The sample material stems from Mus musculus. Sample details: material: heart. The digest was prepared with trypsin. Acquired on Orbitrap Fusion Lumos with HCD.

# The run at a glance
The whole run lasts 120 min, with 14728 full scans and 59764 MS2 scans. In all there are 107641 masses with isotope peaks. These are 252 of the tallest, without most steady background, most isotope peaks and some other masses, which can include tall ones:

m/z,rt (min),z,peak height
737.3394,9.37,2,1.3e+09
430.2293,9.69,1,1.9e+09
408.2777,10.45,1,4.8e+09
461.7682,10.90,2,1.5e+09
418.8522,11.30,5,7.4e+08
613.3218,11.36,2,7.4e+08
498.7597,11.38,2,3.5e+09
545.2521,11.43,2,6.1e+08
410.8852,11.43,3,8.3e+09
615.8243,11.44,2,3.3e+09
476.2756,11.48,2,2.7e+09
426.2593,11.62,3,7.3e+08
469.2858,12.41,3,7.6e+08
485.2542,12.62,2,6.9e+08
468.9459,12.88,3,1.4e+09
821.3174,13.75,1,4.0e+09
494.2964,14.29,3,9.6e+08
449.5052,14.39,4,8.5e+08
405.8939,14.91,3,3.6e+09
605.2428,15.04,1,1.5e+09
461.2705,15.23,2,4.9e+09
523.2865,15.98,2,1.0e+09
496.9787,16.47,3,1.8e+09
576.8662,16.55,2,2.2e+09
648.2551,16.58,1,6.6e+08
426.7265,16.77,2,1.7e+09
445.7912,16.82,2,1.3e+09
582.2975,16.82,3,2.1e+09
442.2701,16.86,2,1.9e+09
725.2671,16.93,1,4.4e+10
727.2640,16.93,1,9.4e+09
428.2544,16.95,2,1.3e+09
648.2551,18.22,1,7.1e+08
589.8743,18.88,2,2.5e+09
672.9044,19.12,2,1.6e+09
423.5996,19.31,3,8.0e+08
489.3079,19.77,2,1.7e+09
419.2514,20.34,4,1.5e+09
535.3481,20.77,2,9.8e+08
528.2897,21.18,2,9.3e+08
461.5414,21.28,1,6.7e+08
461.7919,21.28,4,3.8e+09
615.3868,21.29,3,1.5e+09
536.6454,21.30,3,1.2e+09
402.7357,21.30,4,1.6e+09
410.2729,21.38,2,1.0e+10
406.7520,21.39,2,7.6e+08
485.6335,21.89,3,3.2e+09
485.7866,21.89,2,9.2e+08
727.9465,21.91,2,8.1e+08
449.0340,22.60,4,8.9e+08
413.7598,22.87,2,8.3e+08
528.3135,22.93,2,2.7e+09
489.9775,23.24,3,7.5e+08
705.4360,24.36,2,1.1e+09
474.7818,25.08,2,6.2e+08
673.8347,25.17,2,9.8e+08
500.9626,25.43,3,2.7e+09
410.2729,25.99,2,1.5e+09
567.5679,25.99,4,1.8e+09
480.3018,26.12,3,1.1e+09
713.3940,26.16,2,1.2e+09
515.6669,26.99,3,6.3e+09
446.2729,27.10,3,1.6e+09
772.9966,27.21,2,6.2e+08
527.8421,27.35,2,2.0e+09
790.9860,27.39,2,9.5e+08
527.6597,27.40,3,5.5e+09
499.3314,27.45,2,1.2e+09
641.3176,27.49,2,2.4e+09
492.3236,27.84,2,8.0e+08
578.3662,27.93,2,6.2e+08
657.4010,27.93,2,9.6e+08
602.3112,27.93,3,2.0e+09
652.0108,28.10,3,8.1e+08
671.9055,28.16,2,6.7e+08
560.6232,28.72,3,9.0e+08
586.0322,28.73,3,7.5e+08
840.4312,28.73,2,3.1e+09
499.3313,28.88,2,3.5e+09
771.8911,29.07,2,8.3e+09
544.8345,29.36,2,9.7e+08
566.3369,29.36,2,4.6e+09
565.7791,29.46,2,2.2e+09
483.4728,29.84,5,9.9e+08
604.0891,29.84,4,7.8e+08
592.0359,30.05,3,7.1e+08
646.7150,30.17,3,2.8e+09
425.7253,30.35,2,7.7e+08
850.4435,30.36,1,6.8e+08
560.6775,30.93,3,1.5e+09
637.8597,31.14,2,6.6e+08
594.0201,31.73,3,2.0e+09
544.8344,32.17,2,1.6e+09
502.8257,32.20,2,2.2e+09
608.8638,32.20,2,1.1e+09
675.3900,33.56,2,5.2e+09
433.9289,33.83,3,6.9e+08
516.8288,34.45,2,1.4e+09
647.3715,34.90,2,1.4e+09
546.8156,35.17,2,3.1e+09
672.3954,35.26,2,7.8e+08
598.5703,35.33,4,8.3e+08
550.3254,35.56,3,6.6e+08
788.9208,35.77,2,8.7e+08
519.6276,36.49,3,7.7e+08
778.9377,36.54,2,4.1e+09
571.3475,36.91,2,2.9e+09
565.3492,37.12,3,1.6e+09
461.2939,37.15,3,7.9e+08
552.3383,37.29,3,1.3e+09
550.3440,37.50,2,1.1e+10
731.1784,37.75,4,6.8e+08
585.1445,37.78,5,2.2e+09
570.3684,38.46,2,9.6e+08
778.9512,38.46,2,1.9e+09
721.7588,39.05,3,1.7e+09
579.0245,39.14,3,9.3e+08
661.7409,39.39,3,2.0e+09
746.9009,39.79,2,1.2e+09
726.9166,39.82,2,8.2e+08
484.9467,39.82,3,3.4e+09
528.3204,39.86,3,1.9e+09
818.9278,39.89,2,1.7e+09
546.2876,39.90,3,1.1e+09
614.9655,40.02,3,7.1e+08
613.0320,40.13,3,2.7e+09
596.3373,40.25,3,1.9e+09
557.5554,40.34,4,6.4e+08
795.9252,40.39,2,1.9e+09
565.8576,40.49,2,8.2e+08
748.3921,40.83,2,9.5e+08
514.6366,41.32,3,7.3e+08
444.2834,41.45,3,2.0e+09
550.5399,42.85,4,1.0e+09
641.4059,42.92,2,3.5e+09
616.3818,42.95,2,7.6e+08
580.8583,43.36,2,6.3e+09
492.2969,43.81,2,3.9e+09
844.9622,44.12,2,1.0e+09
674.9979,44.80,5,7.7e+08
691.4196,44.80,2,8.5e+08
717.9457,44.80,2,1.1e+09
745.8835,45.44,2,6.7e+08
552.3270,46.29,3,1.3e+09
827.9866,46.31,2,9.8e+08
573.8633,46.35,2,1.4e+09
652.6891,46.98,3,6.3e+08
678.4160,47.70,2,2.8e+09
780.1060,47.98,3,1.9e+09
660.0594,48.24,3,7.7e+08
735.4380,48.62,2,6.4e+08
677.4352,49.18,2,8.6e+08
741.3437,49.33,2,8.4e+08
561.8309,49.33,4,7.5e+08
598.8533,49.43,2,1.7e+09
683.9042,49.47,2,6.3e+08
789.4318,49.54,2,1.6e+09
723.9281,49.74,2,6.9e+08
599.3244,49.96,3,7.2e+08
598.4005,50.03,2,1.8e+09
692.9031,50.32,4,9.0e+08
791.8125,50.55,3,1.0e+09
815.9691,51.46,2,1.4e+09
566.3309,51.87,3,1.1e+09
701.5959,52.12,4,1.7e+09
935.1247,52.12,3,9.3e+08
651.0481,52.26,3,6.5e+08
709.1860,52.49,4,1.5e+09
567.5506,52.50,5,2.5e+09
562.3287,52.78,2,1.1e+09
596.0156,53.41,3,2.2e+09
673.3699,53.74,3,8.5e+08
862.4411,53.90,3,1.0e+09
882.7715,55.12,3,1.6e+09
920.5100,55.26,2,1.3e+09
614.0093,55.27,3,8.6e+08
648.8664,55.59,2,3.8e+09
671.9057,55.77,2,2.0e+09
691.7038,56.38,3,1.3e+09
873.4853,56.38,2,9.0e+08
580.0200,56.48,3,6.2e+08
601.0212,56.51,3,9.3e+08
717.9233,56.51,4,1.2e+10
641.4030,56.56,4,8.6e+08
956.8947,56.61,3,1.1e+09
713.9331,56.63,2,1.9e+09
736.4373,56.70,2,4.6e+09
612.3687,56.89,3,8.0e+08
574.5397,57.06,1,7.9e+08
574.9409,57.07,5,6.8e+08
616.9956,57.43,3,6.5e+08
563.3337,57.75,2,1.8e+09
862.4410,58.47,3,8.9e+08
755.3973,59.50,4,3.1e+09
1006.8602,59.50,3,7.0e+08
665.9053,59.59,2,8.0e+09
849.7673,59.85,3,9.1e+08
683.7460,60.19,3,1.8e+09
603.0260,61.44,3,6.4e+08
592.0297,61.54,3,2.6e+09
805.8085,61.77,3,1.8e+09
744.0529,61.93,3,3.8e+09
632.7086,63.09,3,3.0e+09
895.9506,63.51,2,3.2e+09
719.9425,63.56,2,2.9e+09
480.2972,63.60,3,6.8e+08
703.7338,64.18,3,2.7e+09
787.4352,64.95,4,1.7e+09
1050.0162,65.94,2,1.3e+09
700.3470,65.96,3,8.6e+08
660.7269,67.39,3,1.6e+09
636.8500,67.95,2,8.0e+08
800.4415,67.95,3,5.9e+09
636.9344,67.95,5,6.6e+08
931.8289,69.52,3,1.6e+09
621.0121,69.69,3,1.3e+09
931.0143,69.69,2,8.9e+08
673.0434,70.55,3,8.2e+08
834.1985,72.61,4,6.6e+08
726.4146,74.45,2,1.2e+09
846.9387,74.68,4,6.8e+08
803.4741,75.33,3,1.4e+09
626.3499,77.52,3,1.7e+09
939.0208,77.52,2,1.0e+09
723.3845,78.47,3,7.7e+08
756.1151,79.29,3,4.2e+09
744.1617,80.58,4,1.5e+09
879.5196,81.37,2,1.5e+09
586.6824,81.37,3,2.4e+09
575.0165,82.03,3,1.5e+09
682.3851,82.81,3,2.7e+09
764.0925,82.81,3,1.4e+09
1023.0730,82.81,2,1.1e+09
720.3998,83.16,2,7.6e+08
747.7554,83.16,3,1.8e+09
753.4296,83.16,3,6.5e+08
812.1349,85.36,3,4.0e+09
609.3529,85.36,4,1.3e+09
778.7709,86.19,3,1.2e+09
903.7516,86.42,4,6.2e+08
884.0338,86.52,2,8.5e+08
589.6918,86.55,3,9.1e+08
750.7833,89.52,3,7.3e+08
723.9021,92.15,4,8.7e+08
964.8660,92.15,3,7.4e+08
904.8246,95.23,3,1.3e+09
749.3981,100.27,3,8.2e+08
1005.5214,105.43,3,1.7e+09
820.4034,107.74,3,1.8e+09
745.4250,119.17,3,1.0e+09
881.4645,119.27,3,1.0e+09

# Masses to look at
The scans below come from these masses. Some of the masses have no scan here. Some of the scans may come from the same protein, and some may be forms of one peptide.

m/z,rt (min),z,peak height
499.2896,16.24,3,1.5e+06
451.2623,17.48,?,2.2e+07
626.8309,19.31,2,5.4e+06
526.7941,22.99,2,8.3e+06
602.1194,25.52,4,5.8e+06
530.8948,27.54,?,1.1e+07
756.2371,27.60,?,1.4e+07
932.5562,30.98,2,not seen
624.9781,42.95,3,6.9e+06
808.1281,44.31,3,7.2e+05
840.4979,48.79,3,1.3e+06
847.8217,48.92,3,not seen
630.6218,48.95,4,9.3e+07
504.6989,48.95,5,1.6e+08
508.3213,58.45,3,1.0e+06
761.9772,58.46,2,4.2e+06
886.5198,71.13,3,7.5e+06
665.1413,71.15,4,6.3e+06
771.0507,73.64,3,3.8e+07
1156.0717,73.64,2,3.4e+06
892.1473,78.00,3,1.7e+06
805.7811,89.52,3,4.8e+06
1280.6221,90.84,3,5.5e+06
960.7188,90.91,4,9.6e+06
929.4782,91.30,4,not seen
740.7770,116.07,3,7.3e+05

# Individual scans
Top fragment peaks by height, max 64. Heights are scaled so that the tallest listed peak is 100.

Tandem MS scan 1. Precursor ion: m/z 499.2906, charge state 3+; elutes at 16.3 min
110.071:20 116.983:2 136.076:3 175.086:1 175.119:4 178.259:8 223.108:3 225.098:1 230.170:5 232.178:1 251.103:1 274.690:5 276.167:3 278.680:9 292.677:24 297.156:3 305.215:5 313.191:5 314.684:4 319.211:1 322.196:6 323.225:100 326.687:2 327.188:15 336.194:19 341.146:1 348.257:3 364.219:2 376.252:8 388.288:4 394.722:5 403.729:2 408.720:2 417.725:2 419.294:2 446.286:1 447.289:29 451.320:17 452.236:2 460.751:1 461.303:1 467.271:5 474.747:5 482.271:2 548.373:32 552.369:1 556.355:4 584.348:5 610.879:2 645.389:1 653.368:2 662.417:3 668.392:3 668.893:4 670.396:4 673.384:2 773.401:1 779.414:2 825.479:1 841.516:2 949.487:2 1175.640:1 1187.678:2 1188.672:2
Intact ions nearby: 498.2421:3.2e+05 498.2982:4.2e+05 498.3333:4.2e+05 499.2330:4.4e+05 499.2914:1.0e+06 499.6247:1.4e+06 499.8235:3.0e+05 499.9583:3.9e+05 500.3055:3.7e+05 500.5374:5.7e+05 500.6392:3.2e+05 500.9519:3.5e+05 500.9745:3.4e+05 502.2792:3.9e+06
Fragment assignments: 451.32 (y1 +K[+304.2071]), 548.37 (y2 +P), 274.69 (y2^2), 662.42 (y3 +N), 825.48 (y4 +Y), 376.25 (b1 +[+304.2071]-A), 447.29 (b2 +A), 584.35 (b3 +H), 292.68 (b3^2), 336.19 (b4^2 +S), 417.73 (b5^2 +Y), 474.75 (b6^2 +N), 645.39 (y3-NH3), 653.37 (b4-H2O), 327.19 (b4-H2O^2), 408.72 (b5-H2O^2), 348.26 (a1), 419.29 (a2), 556.36 (a3), 223.11 (SY-CO internal), 225.10 (HS internal), 251.10 (SY internal), 110.07 (imm. H), 136.08 (imm. Y), 305.22 (whole tag)
Proposed peptides:
  [+304.2071]-AAHSYNPK[+304.2071] (prob. 99%)

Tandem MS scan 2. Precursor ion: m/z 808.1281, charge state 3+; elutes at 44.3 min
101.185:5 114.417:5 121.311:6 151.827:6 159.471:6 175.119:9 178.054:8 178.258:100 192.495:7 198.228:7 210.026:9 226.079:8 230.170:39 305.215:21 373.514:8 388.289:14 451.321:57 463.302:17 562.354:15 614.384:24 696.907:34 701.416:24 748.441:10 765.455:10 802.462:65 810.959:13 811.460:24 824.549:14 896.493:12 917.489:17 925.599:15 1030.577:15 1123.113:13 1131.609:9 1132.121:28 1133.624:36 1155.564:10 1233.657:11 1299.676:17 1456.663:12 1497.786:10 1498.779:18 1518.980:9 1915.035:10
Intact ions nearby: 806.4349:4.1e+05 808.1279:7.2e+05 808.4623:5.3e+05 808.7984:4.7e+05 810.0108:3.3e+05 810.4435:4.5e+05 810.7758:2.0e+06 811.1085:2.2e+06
Fragment assignments: 451.32 (y1 +K[+304.2071]), 614.38 (y2 +Y), 701.42 (y3 +S), 802.46 (y4 +T), 917.49 (y5 +D), 1030.58 (y6 +L), 1299.68 (y9 +GPD), 1497.79 (y11 +PT), 824.55 (b2 +[+304.2071]-SK[+304.2071]), 925.60 (b3 +T), 463.30 (b3^2), 562.35 (b5^2 +PT), 696.91 (b8^2 +GPD), 810.96 (b10^2 +LD), 896.49 (b12-NH3^2), 305.22 (whole tag), 811.46 (b10^2 isotope), 1498.78 (y11 isotope)
Proposed peptides:
  [+304.2071]-SK[+304.2071]TPTGPDLDTSYK[+304.2071] (prob. 99%)

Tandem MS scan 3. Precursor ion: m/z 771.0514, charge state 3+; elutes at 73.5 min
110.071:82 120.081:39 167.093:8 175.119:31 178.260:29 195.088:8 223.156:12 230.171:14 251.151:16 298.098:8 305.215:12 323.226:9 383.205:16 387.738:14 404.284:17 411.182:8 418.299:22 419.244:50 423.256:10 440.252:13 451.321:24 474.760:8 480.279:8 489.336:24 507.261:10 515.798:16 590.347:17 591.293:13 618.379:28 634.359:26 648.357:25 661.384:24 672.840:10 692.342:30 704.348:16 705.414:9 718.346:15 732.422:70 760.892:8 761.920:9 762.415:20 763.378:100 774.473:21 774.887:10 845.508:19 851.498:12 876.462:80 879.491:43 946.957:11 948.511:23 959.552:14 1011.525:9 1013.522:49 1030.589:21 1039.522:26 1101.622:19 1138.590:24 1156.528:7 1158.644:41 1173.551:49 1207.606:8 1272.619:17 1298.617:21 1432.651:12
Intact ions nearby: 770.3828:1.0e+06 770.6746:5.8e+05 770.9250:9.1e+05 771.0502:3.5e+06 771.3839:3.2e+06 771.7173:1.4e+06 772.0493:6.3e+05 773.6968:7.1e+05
Fragment assignments: 175.12 (y1 +R), 419.24 (y3 +ML), 591.29 (y5 +GD), 692.34 (y6 +T), 763.38 (y7 +A), 876.46 (y8 +L), 1013.52 (y9 +H), 507.26 (y9^2), 1173.55 (y10 +C[+57.0215]), 1272.62 (y11 +V), 1432.65 (y12 +C[+57.0215]), 418.30 (b1 +[+304.2071]-L), 489.34 (b2 +A), 618.38 (b3 +E), 732.42 (b4 +N), 879.49 (b5 +F), 1039.52 (b6 +C[+57.0215]), 1138.59 (b7 +V), 1298.62 (b8 +C[+57.0215]), 718.35 (b9^2 +H), 774.89 (b10^2 +L), 946.96 (b14^2), 1156.53 (y10-NH3), 851.50 (a5), 1011.53 (a6), 223.16 (HL-CO internal), 251.15 (HL internal), 298.10 (C[+57.0215]H internal), 411.18 (C[+57.0215]HL internal), 110.07 (imm. H), 120.08 (imm. F), 305.22 (whole tag)
Proposed peptides:
  [+304.2071]-LAENFC[+57.0215]VC[+57.0215]HLATGDMLR (prob. 99%)

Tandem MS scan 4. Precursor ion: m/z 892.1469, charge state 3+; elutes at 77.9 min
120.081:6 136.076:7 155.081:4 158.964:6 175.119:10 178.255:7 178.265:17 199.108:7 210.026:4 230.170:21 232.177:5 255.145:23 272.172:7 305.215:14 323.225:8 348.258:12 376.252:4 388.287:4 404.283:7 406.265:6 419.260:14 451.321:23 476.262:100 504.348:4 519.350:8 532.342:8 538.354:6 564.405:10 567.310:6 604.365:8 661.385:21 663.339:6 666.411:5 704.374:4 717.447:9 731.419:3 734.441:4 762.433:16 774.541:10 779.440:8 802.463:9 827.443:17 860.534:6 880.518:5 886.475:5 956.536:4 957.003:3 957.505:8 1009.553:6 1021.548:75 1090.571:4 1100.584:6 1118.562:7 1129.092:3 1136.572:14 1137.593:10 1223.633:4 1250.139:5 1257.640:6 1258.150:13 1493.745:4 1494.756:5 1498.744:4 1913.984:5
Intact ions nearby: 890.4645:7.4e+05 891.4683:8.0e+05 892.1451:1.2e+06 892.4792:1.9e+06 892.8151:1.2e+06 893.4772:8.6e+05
Fragment assignments: 175.12 (y1 +R), 272.17 (y2 +P), 476.26 (y4 +GF), 704.37 (y6 +LD), 1021.55 (y9 +GFL), 1136.57 (y10 +N[+0.9840]), 957.00 (y14^2), 419.26 (b1 +[+304.2071]-N), 532.34 (b2 +L), 661.39 (b3 +E), 762.43 (b4 +T), 827.44 (b9^2), 255.15 (y2-NH3), 1118.56 (y10-H2O), 504.35 (a2), 734.44 (a4), 886.48 (p-NH3^3), 199.11 (TP internal), 120.08 (imm. F), 305.22 (whole tag), 957.51 (y14^2 isotope)
Proposed peptides:
  [+304.2071]-NLETPSC[+57.0215]K[+304.2071]N[+0.9840]GFLLDGFPR (prob. 99%)

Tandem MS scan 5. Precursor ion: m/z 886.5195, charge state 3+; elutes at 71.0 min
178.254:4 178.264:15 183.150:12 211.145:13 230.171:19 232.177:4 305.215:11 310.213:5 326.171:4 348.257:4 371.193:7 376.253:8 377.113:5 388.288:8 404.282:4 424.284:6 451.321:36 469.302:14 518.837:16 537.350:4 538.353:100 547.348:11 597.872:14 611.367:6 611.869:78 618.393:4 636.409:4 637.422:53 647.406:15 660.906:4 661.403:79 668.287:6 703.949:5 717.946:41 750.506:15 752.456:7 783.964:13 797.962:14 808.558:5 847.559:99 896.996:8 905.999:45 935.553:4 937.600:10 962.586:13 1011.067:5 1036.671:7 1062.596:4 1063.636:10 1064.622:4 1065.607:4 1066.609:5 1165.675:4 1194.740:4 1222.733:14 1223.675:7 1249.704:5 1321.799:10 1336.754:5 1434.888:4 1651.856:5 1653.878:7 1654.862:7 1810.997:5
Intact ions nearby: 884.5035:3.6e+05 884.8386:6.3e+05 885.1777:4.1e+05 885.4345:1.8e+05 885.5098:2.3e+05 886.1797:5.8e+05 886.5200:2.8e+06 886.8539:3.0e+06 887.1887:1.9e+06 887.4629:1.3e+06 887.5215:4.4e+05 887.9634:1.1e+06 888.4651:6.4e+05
Fragment assignments: 451.32 (y1 +K[+304.2071]), 538.35 (y2 +S), 637.42 (y3 +V), 750.51 (y4 +L), 847.56 (y5 +P), 424.28 (y5^2), 962.59 (y6 +D), 1063.64 (y7 +T), 1223.68 (y8 +C[+57.0215]), 1336.75 (y9 +L), 376.25 (b1 +[+304.2071]-A), 808.56 (b2 +K[+304.2071]), 937.60 (b3 +E), 469.30 (b3^2), 1036.67 (b4 +V), 518.84 (b4^2), 547.35 (b5^2 +G), 1222.73 (b6 +E), 611.87 (b6^2), 1321.80 (b7 +V), 661.40 (b7^2), 1434.89 (b8 +L), 717.95 (b8^2), 797.96 (b9^2 +C[+57.0215]), 1811.00 (b11 +TD), 906.00 (b11^2), 1011.07 (b13^2 +PL), 897.00 (b11-H2O^2), 348.26 (a1), 1194.74 (a6), 183.15 (PL-CO internal), 211.15 (PL internal), 310.21 (PLV internal), 326.17 (DPL internal), 377.11 (C[+57.0215]TD internal), 305.22 (whole tag)
Proposed peptides:
  [+304.2071]-AK[+304.2071]EVGEVLC[+57.0215]TDPLVSK[+304.2071] (prob. 99%)

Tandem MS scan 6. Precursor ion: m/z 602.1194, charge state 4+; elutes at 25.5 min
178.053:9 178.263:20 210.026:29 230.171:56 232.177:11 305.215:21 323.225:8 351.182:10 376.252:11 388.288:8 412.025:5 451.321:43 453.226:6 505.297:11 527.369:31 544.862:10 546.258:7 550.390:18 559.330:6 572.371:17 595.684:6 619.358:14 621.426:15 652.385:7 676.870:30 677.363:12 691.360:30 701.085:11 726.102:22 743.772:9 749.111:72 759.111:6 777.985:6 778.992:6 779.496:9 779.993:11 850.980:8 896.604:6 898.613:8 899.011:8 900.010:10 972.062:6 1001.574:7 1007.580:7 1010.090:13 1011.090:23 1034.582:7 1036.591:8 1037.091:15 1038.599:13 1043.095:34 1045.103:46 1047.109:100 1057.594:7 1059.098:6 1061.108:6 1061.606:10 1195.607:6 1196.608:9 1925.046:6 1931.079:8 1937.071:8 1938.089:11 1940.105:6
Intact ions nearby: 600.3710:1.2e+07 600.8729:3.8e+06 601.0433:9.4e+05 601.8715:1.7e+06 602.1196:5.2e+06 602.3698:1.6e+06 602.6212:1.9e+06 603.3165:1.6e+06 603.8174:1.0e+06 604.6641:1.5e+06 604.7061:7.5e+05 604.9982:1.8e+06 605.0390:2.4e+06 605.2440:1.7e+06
Fragment assignments: 451.32 (y1 +K[+304.2071]), 550.39 (y2 +V), 621.43 (y3 +A), 527.37 (y4^2 +K[+304.2071]), 572.37 (y7^3 +K[+304.2071]ND), 376.25 (b1 +[+304.2071]-A), 505.30 (b2 +E), 691.36 (b4 +AD), 619.36 (b6^2 +K[+304.2071]N), 676.87 (b7^2 +D), 595.68 (b8^3 +K[+304.2071]), 652.39 (b10^3 +AV), 305.22 (whole tag)
Proposed peptides:
  [+304.2071]-AEADK[+304.2071]NDK[+304.2071]AVK[+304.2071] (prob. 99%)

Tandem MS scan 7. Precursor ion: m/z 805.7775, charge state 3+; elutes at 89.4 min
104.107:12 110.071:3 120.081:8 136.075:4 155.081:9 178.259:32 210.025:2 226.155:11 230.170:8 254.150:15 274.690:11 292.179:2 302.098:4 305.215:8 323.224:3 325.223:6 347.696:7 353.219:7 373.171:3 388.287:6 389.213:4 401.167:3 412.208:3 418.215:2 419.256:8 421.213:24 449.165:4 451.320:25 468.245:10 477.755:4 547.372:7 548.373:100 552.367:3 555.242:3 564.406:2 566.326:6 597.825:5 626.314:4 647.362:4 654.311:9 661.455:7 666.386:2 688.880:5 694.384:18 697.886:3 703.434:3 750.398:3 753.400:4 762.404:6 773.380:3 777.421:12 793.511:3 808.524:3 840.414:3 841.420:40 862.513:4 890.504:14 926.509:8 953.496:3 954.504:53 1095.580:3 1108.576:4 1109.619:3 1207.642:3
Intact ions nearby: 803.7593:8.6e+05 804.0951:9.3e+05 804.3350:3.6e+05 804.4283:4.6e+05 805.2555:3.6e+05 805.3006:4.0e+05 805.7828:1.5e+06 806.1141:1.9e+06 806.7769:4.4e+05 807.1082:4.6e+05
Fragment assignments: 451.32 (y1 +K[+304.2071]), 548.37 (y2 +P), 274.69 (y2^2), 661.46 (y3 +L), 808.52 (y4 +F), 1109.62 (y7 +DGE), 419.26 (b1 +[+304.2071]-N), 566.33 (b2 +F), 694.38 (b3 +Q), 841.42 (b4 +M[+15.9949]), 954.50 (b5 +I), 1108.58 (b7 +PG), 1207.64 (b8 +V), 777.42 (b4-CH4SO), 890.50 (b5-CH4SO), 666.39 (a3), 926.51 (a5), 155.08 (PG internal), 254.15 (PGV internal), 302.10 (DGE internal), 353.22 (PGVV internal), 401.17 (VDGE internal), 449.17 (DGEF internal), 468.25 (PGVVD internal), 120.08 (imm. F), 305.22 (whole tag)
Proposed peptides:
  [+304.2071]-NFQM[+15.9949]IPGVVDGEFLPK[+304.2071] (prob. 99%)

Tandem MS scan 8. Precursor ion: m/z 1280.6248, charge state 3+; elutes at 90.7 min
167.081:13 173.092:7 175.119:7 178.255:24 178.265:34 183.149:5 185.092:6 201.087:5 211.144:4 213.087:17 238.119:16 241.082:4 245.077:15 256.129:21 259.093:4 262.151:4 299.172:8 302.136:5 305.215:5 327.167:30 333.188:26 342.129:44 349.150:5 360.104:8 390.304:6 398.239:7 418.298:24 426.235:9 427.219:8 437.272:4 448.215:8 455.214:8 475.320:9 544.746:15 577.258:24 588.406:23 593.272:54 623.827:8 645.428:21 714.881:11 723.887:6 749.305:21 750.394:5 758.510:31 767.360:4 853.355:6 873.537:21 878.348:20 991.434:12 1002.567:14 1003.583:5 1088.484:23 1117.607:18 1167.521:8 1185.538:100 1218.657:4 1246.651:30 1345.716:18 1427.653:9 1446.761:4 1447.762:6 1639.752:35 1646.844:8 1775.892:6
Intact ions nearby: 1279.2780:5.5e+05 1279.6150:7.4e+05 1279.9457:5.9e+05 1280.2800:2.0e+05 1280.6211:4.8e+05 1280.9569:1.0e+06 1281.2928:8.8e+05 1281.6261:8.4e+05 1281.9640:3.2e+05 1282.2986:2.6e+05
Fragment assignments: 175.12 (y1 +R), 262.15 (y2 +S), 333.19 (y3 +A), 448.22 (y4 +D), 577.26 (y5 +E), 749.31 (y7 +GD), 878.35 (y8 +E), 991.43 (y9 +L), 1088.48 (y10 +P), 544.75 (y10^2), 1185.54 (y11 +P), 593.27 (y11^2), 1427.65 (y13 +EI), 1639.75 (y15 +PD), 418.30 (b1 +[+304.2071]-L), 475.32 (b2 +G), 588.41 (b3 +L), 645.43 (b4 +G), 758.51 (b5 +I), 873.54 (b6 +D), 1117.61 (b8 +ED), 1246.65 (b9 +E), 1345.72 (b10 +V), 1446.76 (b11 +T), 1646.84 (b13 +AE), 1775.89 (b14 +E), 1167.52 (y11-H2O), 390.30 (a1), 1218.66 (a9), 167.08 (PS-H2O internal), 173.09 (TA internal), 183.15 (IP-CO internal), 185.09 (PS internal), 201.09 (AE internal), 211.14 (IP internal), 213.09 (PD internal), 238.12 (PSA-H2O internal), 241.08 (EE-H2O internal), 245.08 (DE internal), 256.13 (PSA internal), 259.09 (EE internal), 302.14 (TAE internal), 327.17 (PSAA internal), 342.13 (PDE internal), 360.10 (DED internal), 426.24 (PSAAV internal), 455.21 (PDEI internal), 305.22 (whole tag), 1447.76 (b11 isotope)
Proposed peptides:
  [+304.2071]-LGLGIDEDEVTAEEPSAAVPDEIPPLEGDEDASR (prob. 99%)

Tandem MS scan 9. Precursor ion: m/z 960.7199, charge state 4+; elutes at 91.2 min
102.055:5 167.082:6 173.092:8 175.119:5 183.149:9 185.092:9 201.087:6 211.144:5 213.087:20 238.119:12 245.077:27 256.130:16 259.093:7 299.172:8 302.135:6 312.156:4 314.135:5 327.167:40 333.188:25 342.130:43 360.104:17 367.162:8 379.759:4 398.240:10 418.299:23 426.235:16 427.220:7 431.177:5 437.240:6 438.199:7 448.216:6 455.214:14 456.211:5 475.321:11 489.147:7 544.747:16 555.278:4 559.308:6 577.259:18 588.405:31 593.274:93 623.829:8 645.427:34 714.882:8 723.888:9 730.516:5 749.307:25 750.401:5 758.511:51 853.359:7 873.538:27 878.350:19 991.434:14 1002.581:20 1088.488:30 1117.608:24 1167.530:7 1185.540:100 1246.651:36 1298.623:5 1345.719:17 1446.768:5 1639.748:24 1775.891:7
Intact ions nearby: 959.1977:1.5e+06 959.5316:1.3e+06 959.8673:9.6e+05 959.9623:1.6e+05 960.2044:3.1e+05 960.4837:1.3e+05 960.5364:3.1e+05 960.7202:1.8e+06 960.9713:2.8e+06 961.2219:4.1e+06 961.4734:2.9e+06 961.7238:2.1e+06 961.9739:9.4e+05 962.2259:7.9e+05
The same neutral mass as scan 8, at another charge. The peaks in common include that scan's y7, y8, y9, y10, y10^2, y11, y11^2 and y15.
Fragment assignments: 175.12 (y1 +R), 333.19 (y3 +AS), 448.22 (y4 +D), 577.26 (y5 +E), 749.31 (y7 +GD), 878.35 (y8 +E), 991.43 (y9 +L), 1088.49 (y10 +P), 544.75 (y10^2), 1185.54 (y11 +P), 593.27 (y11^2), 1298.62 (y12 +I), 1639.75 (y15 +PDE), 418.30 (b1 +[+304.2071]-L), 475.32 (b2 +G), 588.41 (b3 +L), 645.43 (b4 +G), 758.51 (b5 +I), 873.54 (b6 +D), 1002.58 (b7 +E), 1117.61 (b8 +D), 1246.65 (b9 +E), 1345.72 (b10 +V), 1446.77 (b11 +T), 1775.89 (b14 +AEE), 1167.53 (y11-H2O), 730.52 (a5), 167.08 (PS-H2O internal), 173.09 (TA internal), 183.15 (IP-CO internal), 185.09 (PS internal), 201.09 (AE internal), 211.14 (IP internal), 213.09 (PD internal), 238.12 (PSA-H2O internal), 245.08 (DE internal), 256.13 (PSA internal), 259.09 (EE internal), 302.14 (TAE internal), 312.16 (VPD internal), 314.14 (EPS internal), 327.17 (PSAA internal), 342.13 (PDE internal), 360.10 (DED internal), 426.24 (PSAAV internal), 431.18 (TAEE internal), 437.24 (EIPP internal), 455.21 (PDEI internal), 489.15 (DEDE internal), 102.06 (imm. E)
Proposed peptides:
  [+304.2071]-LGLGIDEDEVTAEEPSAAVPDEIPPLEGDEDASR (prob. 99%)

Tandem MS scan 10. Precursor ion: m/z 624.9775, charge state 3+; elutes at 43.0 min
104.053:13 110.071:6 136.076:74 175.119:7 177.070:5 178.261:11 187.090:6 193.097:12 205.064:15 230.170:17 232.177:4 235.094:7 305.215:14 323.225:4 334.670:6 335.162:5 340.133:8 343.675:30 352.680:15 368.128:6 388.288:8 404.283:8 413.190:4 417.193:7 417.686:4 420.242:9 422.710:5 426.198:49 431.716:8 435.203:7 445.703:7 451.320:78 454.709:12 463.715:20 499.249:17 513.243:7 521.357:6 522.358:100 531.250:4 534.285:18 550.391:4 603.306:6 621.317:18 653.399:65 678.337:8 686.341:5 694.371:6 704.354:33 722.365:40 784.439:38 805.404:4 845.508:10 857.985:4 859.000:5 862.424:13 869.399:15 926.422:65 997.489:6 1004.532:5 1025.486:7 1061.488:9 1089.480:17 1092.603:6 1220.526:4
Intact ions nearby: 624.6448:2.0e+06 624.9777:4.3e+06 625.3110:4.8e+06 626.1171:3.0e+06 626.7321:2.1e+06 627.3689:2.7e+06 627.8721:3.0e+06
Fragment assignments: 451.32 (y1 +K[+304.2071]), 522.36 (y2 +A), 653.40 (y3 +M), 784.44 (y4 +M), 1004.53 (y6 +GY), 420.24 (b1 +[+304.2071]-D), 534.29 (b2 +N), 621.32 (b3 +S), 722.37 (b4 +T), 869.40 (b5 +M[+15.9949]), 926.42 (b6 +G), 1089.48 (b7 +Y), 1220.53 (b8 +M), 603.31 (b3-H2O), 704.35 (b4-H2O), 805.40 (b5-CH4SO), 862.42 (b6-CH4SO), 1025.49 (b7-CH4SO), 694.37 (a4), 1061.49 (a7), 177.07 (M[+15.9949]G-CO internal), 205.06 (M[+15.9949]G internal), 368.13 (M[+15.9949]GY internal), 104.05 (imm. M), 136.08 (imm. Y), 305.22 (whole tag)
Proposed peptides:
  [+304.2071]-DNSTM[+15.9949]GYMMAK[+304.2071] (prob. 99%)

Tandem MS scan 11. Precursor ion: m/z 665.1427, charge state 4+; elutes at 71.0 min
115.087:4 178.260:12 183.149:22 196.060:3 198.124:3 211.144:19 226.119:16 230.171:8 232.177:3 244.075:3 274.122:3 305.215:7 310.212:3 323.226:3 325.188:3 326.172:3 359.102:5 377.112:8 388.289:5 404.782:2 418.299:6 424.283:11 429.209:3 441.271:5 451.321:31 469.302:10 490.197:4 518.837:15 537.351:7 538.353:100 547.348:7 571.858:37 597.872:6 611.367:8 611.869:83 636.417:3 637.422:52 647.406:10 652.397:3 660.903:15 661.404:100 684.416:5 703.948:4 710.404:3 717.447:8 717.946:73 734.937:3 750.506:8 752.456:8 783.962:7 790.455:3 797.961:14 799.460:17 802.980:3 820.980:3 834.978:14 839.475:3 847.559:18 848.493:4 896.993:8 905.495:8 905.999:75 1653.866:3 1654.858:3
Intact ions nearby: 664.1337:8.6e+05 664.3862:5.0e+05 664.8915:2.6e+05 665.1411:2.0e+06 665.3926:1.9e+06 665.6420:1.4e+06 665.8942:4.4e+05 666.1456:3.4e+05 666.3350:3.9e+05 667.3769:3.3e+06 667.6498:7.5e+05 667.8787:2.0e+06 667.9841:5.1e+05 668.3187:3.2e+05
Same neutral mass as scan 5, in a different charge state and at about the same time. The peaks in common include scan 5's b9^2, b11^2, y1, y2, y3, y4, y5 and y5^2.
Fragment assignments: 451.32 (y1 +K[+304.2071]), 538.35 (y2 +S), 637.42 (y3 +V), 750.51 (y4 +L), 847.56 (y5 +P), 424.28 (y5^2), 404.78 (b2^2 +[+304.2071]-AK[+304.2071]), 469.30 (b3^2 +E), 518.84 (b4^2 +V), 547.35 (b5^2 +G), 611.87 (b6^2 +E), 661.40 (b7^2 +V), 717.95 (b8^2 +L), 797.96 (b9^2 +C[+57.0215]), 848.49 (b10^2 +T), 906.00 (b11^2 +D), 310.21 (y3-H2O^2), 652.40 (b7-H2O^2), 839.48 (b10-H2O^2), 896.99 (b11-H2O^2), 183.15 (PL-CO internal), 211.14 (PL internal), 274.12 (LC[+57.0215] internal), 326.17 (DPL internal), 359.10 (C[+57.0215]TD-H2O internal), 377.11 (C[+57.0215]TD internal), 490.20 (LC[+57.0215]TD internal), 305.22 (whole tag)
Proposed peptides:
  [+304.2071]-AK[+304.2071]EVGEVLC[+57.0215]TDPLVSK[+304.2071] (prob. 99%)

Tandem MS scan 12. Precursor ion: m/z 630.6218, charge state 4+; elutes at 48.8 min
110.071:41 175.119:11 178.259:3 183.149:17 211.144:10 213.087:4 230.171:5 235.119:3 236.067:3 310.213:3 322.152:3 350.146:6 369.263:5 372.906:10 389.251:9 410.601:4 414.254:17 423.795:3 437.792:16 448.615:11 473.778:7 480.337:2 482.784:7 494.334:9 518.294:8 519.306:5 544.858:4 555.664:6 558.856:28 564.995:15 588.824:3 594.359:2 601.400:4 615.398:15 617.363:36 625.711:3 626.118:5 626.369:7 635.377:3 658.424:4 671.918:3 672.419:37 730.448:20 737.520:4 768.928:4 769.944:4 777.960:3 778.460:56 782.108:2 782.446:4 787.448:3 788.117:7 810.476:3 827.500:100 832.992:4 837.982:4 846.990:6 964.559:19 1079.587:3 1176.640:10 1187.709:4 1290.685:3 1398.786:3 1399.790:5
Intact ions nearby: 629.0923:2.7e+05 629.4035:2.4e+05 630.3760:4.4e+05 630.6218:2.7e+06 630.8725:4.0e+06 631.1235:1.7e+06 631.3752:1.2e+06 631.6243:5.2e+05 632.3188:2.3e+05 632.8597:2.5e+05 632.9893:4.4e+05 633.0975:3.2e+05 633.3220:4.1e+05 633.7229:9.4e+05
Fragment assignments: 175.12 (y1 +R), 389.25 (y3 +TL), 518.29 (y4 +E), 617.36 (y5 +V), 730.45 (y6 +I), 827.50 (y7 +P), 414.25 (y7^2), 964.56 (y8 +H), 482.78 (y8^2), 1079.59 (y9 +D), 1176.64 (y10 +P), 588.82 (y10^2), 1290.69 (y11 +N), 737.52 (b1 +[+304.2071]-K[+304.2071]), 369.26 (b1^2), 437.79 (b2^2 +H), 494.33 (b3^2 +L), 558.86 (b4^2 +E), 372.91 (b4^3), 615.40 (b5^2 +I), 410.60 (b5^3), 672.42 (b6^2 +N), 448.62 (b6^3), 778.46 (b8^2 +PD), 519.31 (b8^3), 846.99 (b9^2 +H), 565.00 (b9^3), 810.48 (y7-NH3), 473.78 (y8-H2O^2), 769.94 (b8-NH3^2), 837.98 (b9-H2O^2), 626.12 (p-H2O^4), 626.37 (p-NH3^4), 183.15 (PI-CO internal), 211.14 (PI internal), 213.09 (PD internal), 235.12 (HP internal), 310.21 (PIV internal), 350.15 (PDH internal), 110.07 (imm. H)
Proposed peptides:
  [+304.2071]-K[+304.2071]HLEINPDHPIVETLR (prob. 99%)

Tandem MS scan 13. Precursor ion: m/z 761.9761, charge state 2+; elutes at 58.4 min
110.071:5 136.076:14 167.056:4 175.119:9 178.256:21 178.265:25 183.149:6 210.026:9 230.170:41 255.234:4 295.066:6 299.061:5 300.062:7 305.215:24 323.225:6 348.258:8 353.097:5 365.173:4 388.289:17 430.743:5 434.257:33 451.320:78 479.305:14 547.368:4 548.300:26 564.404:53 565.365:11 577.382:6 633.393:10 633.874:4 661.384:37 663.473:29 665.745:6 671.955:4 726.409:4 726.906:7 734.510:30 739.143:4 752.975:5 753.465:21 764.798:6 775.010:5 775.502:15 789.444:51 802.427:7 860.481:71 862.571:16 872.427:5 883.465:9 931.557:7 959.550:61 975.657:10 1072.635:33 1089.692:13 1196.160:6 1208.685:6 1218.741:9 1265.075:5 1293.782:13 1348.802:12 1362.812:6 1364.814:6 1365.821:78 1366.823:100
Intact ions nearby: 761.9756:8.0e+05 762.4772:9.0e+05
Fragment assignments: 451.32 (y1 +K[+304.2071]), 564.40 (y2 +L), 663.47 (y3 +V), 734.51 (y4 +A), 862.57 (y5 +Q), 975.66 (y6 +L), 1089.69 (y7 +N), 434.26 (b1 +[+304.2071]-E), 548.30 (b2 +N), 661.38 (b3 +L), 789.44 (b4 +Q), 860.48 (b5 +A), 959.55 (b6 +V), 1072.64 (b7 +L), 633.39 (a3), 931.56 (a6), 752.98 (p-H2O^2), 753.47 (p-NH3^2), 305.22 (whole tag)
Proposed peptides:
  [+304.2071]-ENLQAVLK[+304.2071] (prob. 99%)

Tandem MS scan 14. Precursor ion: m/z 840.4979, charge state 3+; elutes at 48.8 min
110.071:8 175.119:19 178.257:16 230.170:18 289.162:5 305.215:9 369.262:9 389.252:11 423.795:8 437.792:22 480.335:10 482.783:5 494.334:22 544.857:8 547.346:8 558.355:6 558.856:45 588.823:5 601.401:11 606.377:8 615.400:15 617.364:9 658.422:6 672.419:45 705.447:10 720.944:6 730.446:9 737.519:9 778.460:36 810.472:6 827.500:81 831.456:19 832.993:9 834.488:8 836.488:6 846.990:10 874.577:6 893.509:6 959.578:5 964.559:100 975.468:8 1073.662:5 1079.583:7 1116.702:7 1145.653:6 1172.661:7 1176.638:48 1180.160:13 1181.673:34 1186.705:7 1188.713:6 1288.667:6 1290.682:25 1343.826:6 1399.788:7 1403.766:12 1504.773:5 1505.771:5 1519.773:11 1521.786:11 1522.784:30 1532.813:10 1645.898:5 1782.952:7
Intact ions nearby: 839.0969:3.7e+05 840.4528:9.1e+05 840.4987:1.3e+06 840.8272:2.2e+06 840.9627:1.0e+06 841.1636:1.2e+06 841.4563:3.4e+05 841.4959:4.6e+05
Same neutral mass as scan 12, at another charge and at about the same time. Shared peaks include scan 12's y6, y7, y8, y8^2, y9, y10, y10^2 and y11.
Fragment assignments: 175.12 (y1 +R), 389.25 (y3 +TL), 617.36 (y5 +VE), 730.45 (y6 +I), 827.50 (y7 +P), 964.56 (y8 +H), 482.78 (y8^2), 1079.58 (y9 +D), 1176.64 (y10 +P), 588.82 (y10^2), 1290.68 (y11 +N), 1403.77 (y12 +I), 1532.81 (y13 +E), 1645.90 (y14 +L), 1782.95 (y15 +H), 737.52 (b1 +[+304.2071]-K[+304.2071]), 369.26 (b1^2), 874.58 (b2 +H), 437.79 (b2^2), 494.33 (b3^2 +L), 1116.70 (b4 +E), 558.86 (b4^2), 615.40 (b5^2 +I), 1343.83 (b6 +N), 672.42 (b6^2), 720.94 (b7^2 +P), 778.46 (b8^2 +D), 846.99 (b9^2 +H), 810.47 (y7-NH3), 834.49 (p-H2O^3), 110.07 (imm. H), 305.22 (whole tag)
Proposed peptides:
  [+304.2071]-K[+304.2071]HLEINPDHPIVETLR (prob. 90%)
Looks chimeric with: [+304.2071]-STLVMGIQQENR (2+, m/z 840.46): 289.16 (y2), 606.38 (b3), 705.45 (b4), 836.49 (b5), 893.51 (b6), 975.47 (y8), 1288.67 (y11)

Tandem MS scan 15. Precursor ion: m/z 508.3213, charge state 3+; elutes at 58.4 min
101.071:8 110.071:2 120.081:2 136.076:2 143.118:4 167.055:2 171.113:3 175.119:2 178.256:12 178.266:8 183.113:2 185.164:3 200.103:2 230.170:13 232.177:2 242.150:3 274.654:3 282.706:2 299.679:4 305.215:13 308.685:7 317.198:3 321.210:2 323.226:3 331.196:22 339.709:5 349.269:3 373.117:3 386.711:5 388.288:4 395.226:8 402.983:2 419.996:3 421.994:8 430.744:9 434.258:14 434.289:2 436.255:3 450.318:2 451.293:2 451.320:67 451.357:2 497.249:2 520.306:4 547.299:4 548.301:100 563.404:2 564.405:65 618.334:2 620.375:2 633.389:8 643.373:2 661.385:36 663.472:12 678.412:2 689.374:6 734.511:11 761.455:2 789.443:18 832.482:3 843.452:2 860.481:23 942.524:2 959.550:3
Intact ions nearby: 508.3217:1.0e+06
Same neutral mass as scan 13, at another charge and at about the same time. Shared peaks include that scan's b3, b4, b5, b6, y1, y2, y3 and y4.
Fragment assignments: 451.32 (y1 +K[+304.2071]), 564.41 (y2 +L), 282.71 (y2^2), 663.47 (y3 +V), 734.51 (y4 +A), 434.26 (b1 +[+304.2071]-E), 548.30 (b2 +N), 661.39 (b3 +L), 789.44 (b4 +Q), 860.48 (b5 +A), 959.55 (b6 +V), 643.37 (b3-H2O), 843.45 (b5-NH3), 942.52 (b6-NH3), 520.31 (a2), 633.39 (a3), 832.48 (a5), 143.12 (AV-CO internal), 171.11 (AV internal), 200.10 (QA internal), 242.15 (LQ internal), 101.07 (imm. Q), 305.22 (whole tag)
Proposed peptides:
  [+304.2071]-ENLQAVLK[+304.2071] (prob. 99%)

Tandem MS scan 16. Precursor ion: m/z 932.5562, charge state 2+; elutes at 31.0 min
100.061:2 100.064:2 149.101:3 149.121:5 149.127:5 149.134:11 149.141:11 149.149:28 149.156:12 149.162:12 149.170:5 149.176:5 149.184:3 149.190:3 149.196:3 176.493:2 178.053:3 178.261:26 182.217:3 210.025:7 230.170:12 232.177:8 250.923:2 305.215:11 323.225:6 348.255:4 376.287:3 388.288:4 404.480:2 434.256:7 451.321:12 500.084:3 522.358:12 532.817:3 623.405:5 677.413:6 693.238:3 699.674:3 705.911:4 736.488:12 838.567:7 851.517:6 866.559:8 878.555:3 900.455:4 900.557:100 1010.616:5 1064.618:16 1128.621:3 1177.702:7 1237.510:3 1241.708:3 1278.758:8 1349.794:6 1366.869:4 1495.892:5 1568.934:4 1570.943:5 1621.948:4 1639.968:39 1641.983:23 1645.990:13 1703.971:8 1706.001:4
Fragment assignments: 451.32 (y1 +K[+304.2071]), 522.36 (y2 +A), 623.41 (y3 +T), 736.49 (y4 +L), 851.52 (y5 +D), 434.26 (b1 +[+304.2071]-E), 866.56 (b2 +K[+304.2071]), 1128.62 (b4 +M[+15.9949]D), 1241.71 (b5 +L), 1064.62 (b4-CH4SO), 1177.70 (b5-CH4SO), 1278.76 (b6-CH4SO), 1349.79 (b7-CH4SO), 838.57 (a2), 900.56 (p-CH4SO^2), 305.22 (whole tag)
Proposed peptides:
  [+304.2071]-EK[+304.2071]M[+15.9949]DLTAK[+304.2071] (prob. 90%)

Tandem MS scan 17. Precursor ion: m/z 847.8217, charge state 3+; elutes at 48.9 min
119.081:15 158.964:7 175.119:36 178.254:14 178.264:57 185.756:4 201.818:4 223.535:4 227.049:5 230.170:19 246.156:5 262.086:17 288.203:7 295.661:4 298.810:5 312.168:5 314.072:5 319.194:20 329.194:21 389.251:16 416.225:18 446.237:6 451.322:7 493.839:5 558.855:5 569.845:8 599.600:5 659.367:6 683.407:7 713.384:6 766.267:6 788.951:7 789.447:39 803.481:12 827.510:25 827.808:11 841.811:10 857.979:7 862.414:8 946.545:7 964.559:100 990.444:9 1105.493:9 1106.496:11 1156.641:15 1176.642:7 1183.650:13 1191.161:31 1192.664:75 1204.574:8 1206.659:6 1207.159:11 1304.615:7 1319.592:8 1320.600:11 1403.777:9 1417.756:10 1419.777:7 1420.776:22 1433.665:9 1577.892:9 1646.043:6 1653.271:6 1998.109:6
Fragment assignments: 175.12 (y1 +R), 288.20 (y2 +L), 389.25 (y3 +T), 964.56 (y8), 1176.64 (y10 +PD), 1403.78 (y12 +IN), 569.85 (b4^2), 683.41 (b6^2 +IN), 1577.89 (b8 +PD), 789.45 (b8^2), 857.98 (b9^2 +H), 946.55 (y8-H2O), 841.81 (p-H2O^3)
Proposed peptides:
  [+304.2071]-K[+304.2071]HLEINPDHPIVETLR + a sodium ion in place of a proton (+21.982 Da) (site open) (prob. 40%)

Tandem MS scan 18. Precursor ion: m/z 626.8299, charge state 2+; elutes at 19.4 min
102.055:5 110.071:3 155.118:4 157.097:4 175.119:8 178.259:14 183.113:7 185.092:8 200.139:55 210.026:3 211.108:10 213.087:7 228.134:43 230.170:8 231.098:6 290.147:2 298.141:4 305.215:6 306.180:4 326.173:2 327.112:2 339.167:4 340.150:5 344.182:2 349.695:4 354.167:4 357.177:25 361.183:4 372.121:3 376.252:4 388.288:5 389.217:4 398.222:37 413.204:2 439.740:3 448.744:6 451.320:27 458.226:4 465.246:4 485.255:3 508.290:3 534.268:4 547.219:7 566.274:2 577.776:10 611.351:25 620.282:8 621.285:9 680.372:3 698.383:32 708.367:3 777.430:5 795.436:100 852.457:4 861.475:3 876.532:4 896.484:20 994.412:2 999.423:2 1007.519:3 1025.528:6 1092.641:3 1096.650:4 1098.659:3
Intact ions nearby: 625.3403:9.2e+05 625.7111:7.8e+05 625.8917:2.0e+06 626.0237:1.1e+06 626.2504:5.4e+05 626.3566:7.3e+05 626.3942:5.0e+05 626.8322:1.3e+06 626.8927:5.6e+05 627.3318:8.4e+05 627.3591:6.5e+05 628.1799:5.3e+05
Fragment assignments: 451.32 (y1 +K[+304.2071]), 611.35 (y2 +C[+57.0215]), 698.38 (y3 +S), 795.44 (y4 +P), 398.22 (y4^2), 896.48 (y5 +T), 448.74 (y5^2), 1025.53 (y6 +E), 228.13 (b2 +NL), 357.18 (b3 +E), 458.23 (b4 +T), 680.37 (y3-H2O), 777.43 (y4-H2O), 389.22 (y4-H2O^2), 439.74 (y5-H2O^2), 1007.52 (y6-H2O), 211.11 (b2-NH3), 339.17 (b3-H2O), 340.15 (b3-NH3), 200.14 (a2), 157.10 (PS-CO internal), 185.09 (PS internal), 213.09 (ET-H2O internal), 231.10 (ET internal), 326.17 (LET-H2O internal), 344.18 (LET internal), 102.06 (imm. E), 305.22 (whole tag)
Proposed peptides:
  NLETPSC[+57.0215]K[+304.2071] (prob. 99%)

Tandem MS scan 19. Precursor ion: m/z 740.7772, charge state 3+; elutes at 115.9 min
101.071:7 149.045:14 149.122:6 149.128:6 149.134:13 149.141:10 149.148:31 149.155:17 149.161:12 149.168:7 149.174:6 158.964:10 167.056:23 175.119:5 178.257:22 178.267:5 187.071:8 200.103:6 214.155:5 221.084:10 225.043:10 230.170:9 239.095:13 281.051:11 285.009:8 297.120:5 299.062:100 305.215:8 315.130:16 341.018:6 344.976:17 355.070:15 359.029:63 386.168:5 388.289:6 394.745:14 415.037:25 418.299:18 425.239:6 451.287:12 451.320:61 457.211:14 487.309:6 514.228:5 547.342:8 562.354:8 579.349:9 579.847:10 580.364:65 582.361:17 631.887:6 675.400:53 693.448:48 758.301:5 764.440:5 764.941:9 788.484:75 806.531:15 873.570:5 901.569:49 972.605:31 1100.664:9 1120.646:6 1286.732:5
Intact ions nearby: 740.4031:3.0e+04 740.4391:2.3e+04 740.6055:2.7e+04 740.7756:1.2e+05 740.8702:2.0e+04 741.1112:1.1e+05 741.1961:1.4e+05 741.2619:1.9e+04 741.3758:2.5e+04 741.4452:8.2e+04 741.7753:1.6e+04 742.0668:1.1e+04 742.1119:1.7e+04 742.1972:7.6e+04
Fragment assignments: 451.32 (y1 +K[+304.2071]), 580.36 (y2 +E), 693.45 (y3 +I), 806.53 (y4 +L), 1120.65 (y7 +GEQ), 418.30 (b1 +[+304.2071]-I), 547.34 (b2 +E), 675.40 (b3 +Q), 788.48 (b4 +I), 901.57 (b5 +I), 972.61 (b6 +A), 1100.66 (b7 +Q), 1286.73 (b9 +GE), 562.35 (y2-H2O), 873.57 (a5), 187.07 (GE internal), 200.10 (AQ internal), 297.12 (QGE-H2O internal), 315.13 (QGE internal), 386.17 (AQGE internal), 101.07 (imm. Q), 305.22 (whole tag)
Proposed peptides:
  [+304.2071]-IEQIIAQGEQLIEK[+304.2071] (prob. 99%)

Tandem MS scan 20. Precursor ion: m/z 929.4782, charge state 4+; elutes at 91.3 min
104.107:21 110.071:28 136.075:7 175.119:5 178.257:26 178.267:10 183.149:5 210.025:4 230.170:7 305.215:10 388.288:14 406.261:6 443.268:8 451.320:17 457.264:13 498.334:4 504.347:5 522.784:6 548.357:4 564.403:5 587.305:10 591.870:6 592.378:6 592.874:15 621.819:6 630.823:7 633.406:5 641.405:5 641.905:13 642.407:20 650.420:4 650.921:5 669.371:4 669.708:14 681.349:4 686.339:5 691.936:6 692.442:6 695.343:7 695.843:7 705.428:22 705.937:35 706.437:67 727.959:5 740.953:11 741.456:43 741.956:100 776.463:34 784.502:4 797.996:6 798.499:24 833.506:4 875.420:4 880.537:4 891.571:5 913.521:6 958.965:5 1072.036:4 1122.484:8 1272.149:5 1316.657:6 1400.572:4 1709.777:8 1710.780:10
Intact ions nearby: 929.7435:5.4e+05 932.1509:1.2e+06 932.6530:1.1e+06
Fragment assignments: 175.12 (y1 +R), 875.42 (y7), 1122.48 (y9 +SC[+57.0215]), 1400.57 (y11 +YD), 1709.78 (y14 +PIV), 406.26 (b1 +[+304.2071]-T), 705.43 (b3 +WL), 776.46 (b4 +A), 913.52 (b5 +H), 457.26 (b5^2), 522.78 (b6^2 +M), 587.31 (b7^2 +E), 630.82 (b8^2 +S), 695.34 (b9^2 +E), 669.37 (b12^3 +LAK[+304.2071]), 621.82 (b8-H2O^2), 686.34 (b9-H2O^2), 110.07 (imm. H), 136.08 (imm. Y), 305.22 (whole tag), 695.84 (b9^2 isotope), 1710.78 (y14 isotope)
Proposed peptides:
  [+304.2071]-TWLAHMESELAK[+304.2071]PIVYDSC[+57.0215]NSEEIQR (prob. 99%)

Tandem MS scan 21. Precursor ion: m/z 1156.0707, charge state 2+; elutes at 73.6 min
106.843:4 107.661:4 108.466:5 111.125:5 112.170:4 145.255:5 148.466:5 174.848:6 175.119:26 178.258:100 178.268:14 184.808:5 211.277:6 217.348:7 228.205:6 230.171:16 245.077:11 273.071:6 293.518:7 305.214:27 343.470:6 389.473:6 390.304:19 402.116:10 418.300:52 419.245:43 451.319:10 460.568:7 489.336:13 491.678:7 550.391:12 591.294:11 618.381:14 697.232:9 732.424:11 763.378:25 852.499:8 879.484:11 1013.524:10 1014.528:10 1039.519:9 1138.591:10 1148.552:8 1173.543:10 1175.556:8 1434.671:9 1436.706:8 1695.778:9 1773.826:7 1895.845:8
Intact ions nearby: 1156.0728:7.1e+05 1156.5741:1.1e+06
The same neutral mass as scan 3, at another charge and at about the same time. Recurring here: that scan's b6, b7, y1, y3, y5, y7, y9 and y10.
Fragment assignments: 175.12 (y1 +R), 419.25 (y3 +ML), 591.29 (y5 +GD), 763.38 (y7 +AT), 1013.52 (y9 +HL), 1173.54 (y10 +C[+57.0215]), 418.30 (b1 +[+304.2071]-L), 489.34 (b2 +A), 618.38 (b3 +E), 732.42 (b4 +N), 879.48 (b5 +F), 1039.52 (b6 +C[+57.0215]), 1138.59 (b7 +V), 390.30 (a1), 305.21 (whole tag), 1014.53 (y9 isotope)
Proposed peptides:
  [+304.2071]-LAENFC[+57.0215]VC[+57.0215]HLATGDMLR (prob. 99%)

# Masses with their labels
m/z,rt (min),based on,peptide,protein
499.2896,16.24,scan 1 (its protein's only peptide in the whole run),[+304.2071]-AAHSYNPK[+304.2071],Ythdf1 (rests on one peptide)
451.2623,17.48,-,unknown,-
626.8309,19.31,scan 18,NLETPSC[+57.0215]K[+304.2071],Ak2
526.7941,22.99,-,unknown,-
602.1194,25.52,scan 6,[+304.2071]-AEADK[+304.2071]NDK[+304.2071]AVK[+304.2071],Hsp90ab1
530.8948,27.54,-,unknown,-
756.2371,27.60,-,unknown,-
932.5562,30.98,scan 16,[+304.2071]-EK[+304.2071]M[+15.9949]DLTAK[+304.2071],Mdh1
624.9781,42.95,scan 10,[+304.2071]-DNSTM[+15.9949]GYMMAK[+304.2071],Hsp90ab1
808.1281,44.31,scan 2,[+304.2071]-SK[+304.2071]TPTGPDLDTSYK[+304.2071],Syne1
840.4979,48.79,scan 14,[+304.2071]-K[+304.2071]HLEINPDHPIVETLR,Hsp90ab1
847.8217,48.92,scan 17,[+304.2071]-K[+304.2071]HLEINPDHPIVETLR with a sodium ion in place of a proton (+21.982 Da); the site is not settled (only a guess),"Hsp90ab1, if the peptide is right"
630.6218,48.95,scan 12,[+304.2071]-K[+304.2071]HLEINPDHPIVETLR,Hsp90ab1
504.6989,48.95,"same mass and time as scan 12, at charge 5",[+304.2071]-K[+304.2071]HLEINPDHPIVETLR,Hsp90ab1
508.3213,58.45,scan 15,[+304.2071]-ENLQAVLK[+304.2071],Ces2g
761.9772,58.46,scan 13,[+304.2071]-ENLQAVLK[+304.2071],Ces2g
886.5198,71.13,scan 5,[+304.2071]-AK[+304.2071]EVGEVLC[+57.0215]TDPLVSK[+304.2071],Aldh5a1
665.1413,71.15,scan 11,[+304.2071]-AK[+304.2071]EVGEVLC[+57.0215]TDPLVSK[+304.2071],Aldh5a1
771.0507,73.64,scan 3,[+304.2071]-LAENFC[+57.0215]VC[+57.0215]HLATGDMLR,Ak2
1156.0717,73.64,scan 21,[+304.2071]-LAENFC[+57.0215]VC[+57.0215]HLATGDMLR,Ak2
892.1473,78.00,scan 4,[+304.2071]-NLETPSC[+57.0215]K[+304.2071]N[+0.9840]GFLLDGFPR,Ak2
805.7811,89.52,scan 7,[+304.2071]-NFQM[+15.9949]IPGVVDGEFLPK[+304.2071],Ces2g
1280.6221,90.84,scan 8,[+304.2071]-LGLGIDEDEVTAEEPSAAVPDEIPPLEGDEDASR,Hsp90ab1
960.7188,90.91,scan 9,[+304.2071]-LGLGIDEDEVTAEEPSAAVPDEIPPLEGDEDASR,Hsp90ab1
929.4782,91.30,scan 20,[+304.2071]-TWLAHMESELAK[+304.2071]PIVYDSC[+57.0215]NSEEIQR,Syne1
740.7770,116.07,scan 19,[+304.2071]-IEQIIAQGEQLIEK[+304.2071],Syne1

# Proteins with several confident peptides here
- Scans 2, 19 and 20: 3 peptides of Nesprin-1 (Syne1, Q6ZWR6). These scans cover residues 7902-7927, 8166-8179 and 8361-8374 of its 8799 residues.
- Scans 3, 4, 18 and 21: 3 peptides of Adenylate kinase 2, mitochondrial (Ak2, Q9WTP6). These scans cover residues 35-51 and 86-103 of its 239 residues.
- Scans 6, 8, 9, 10, 12 and 14: 4 peptides of Heat shock protein HSP 90-beta (Hsp90ab1, P11499). These scans cover residues 613-639, 642-652 and 686-719 of its 724 residues. Scan 17 may belong here too.
- Scans 7, 13 and 15: 2 peptides of Carboxylic ester hydrolase (Ces2g, E9PV38). These scans cover residues 307-322 and 367-374 of its 560 residues.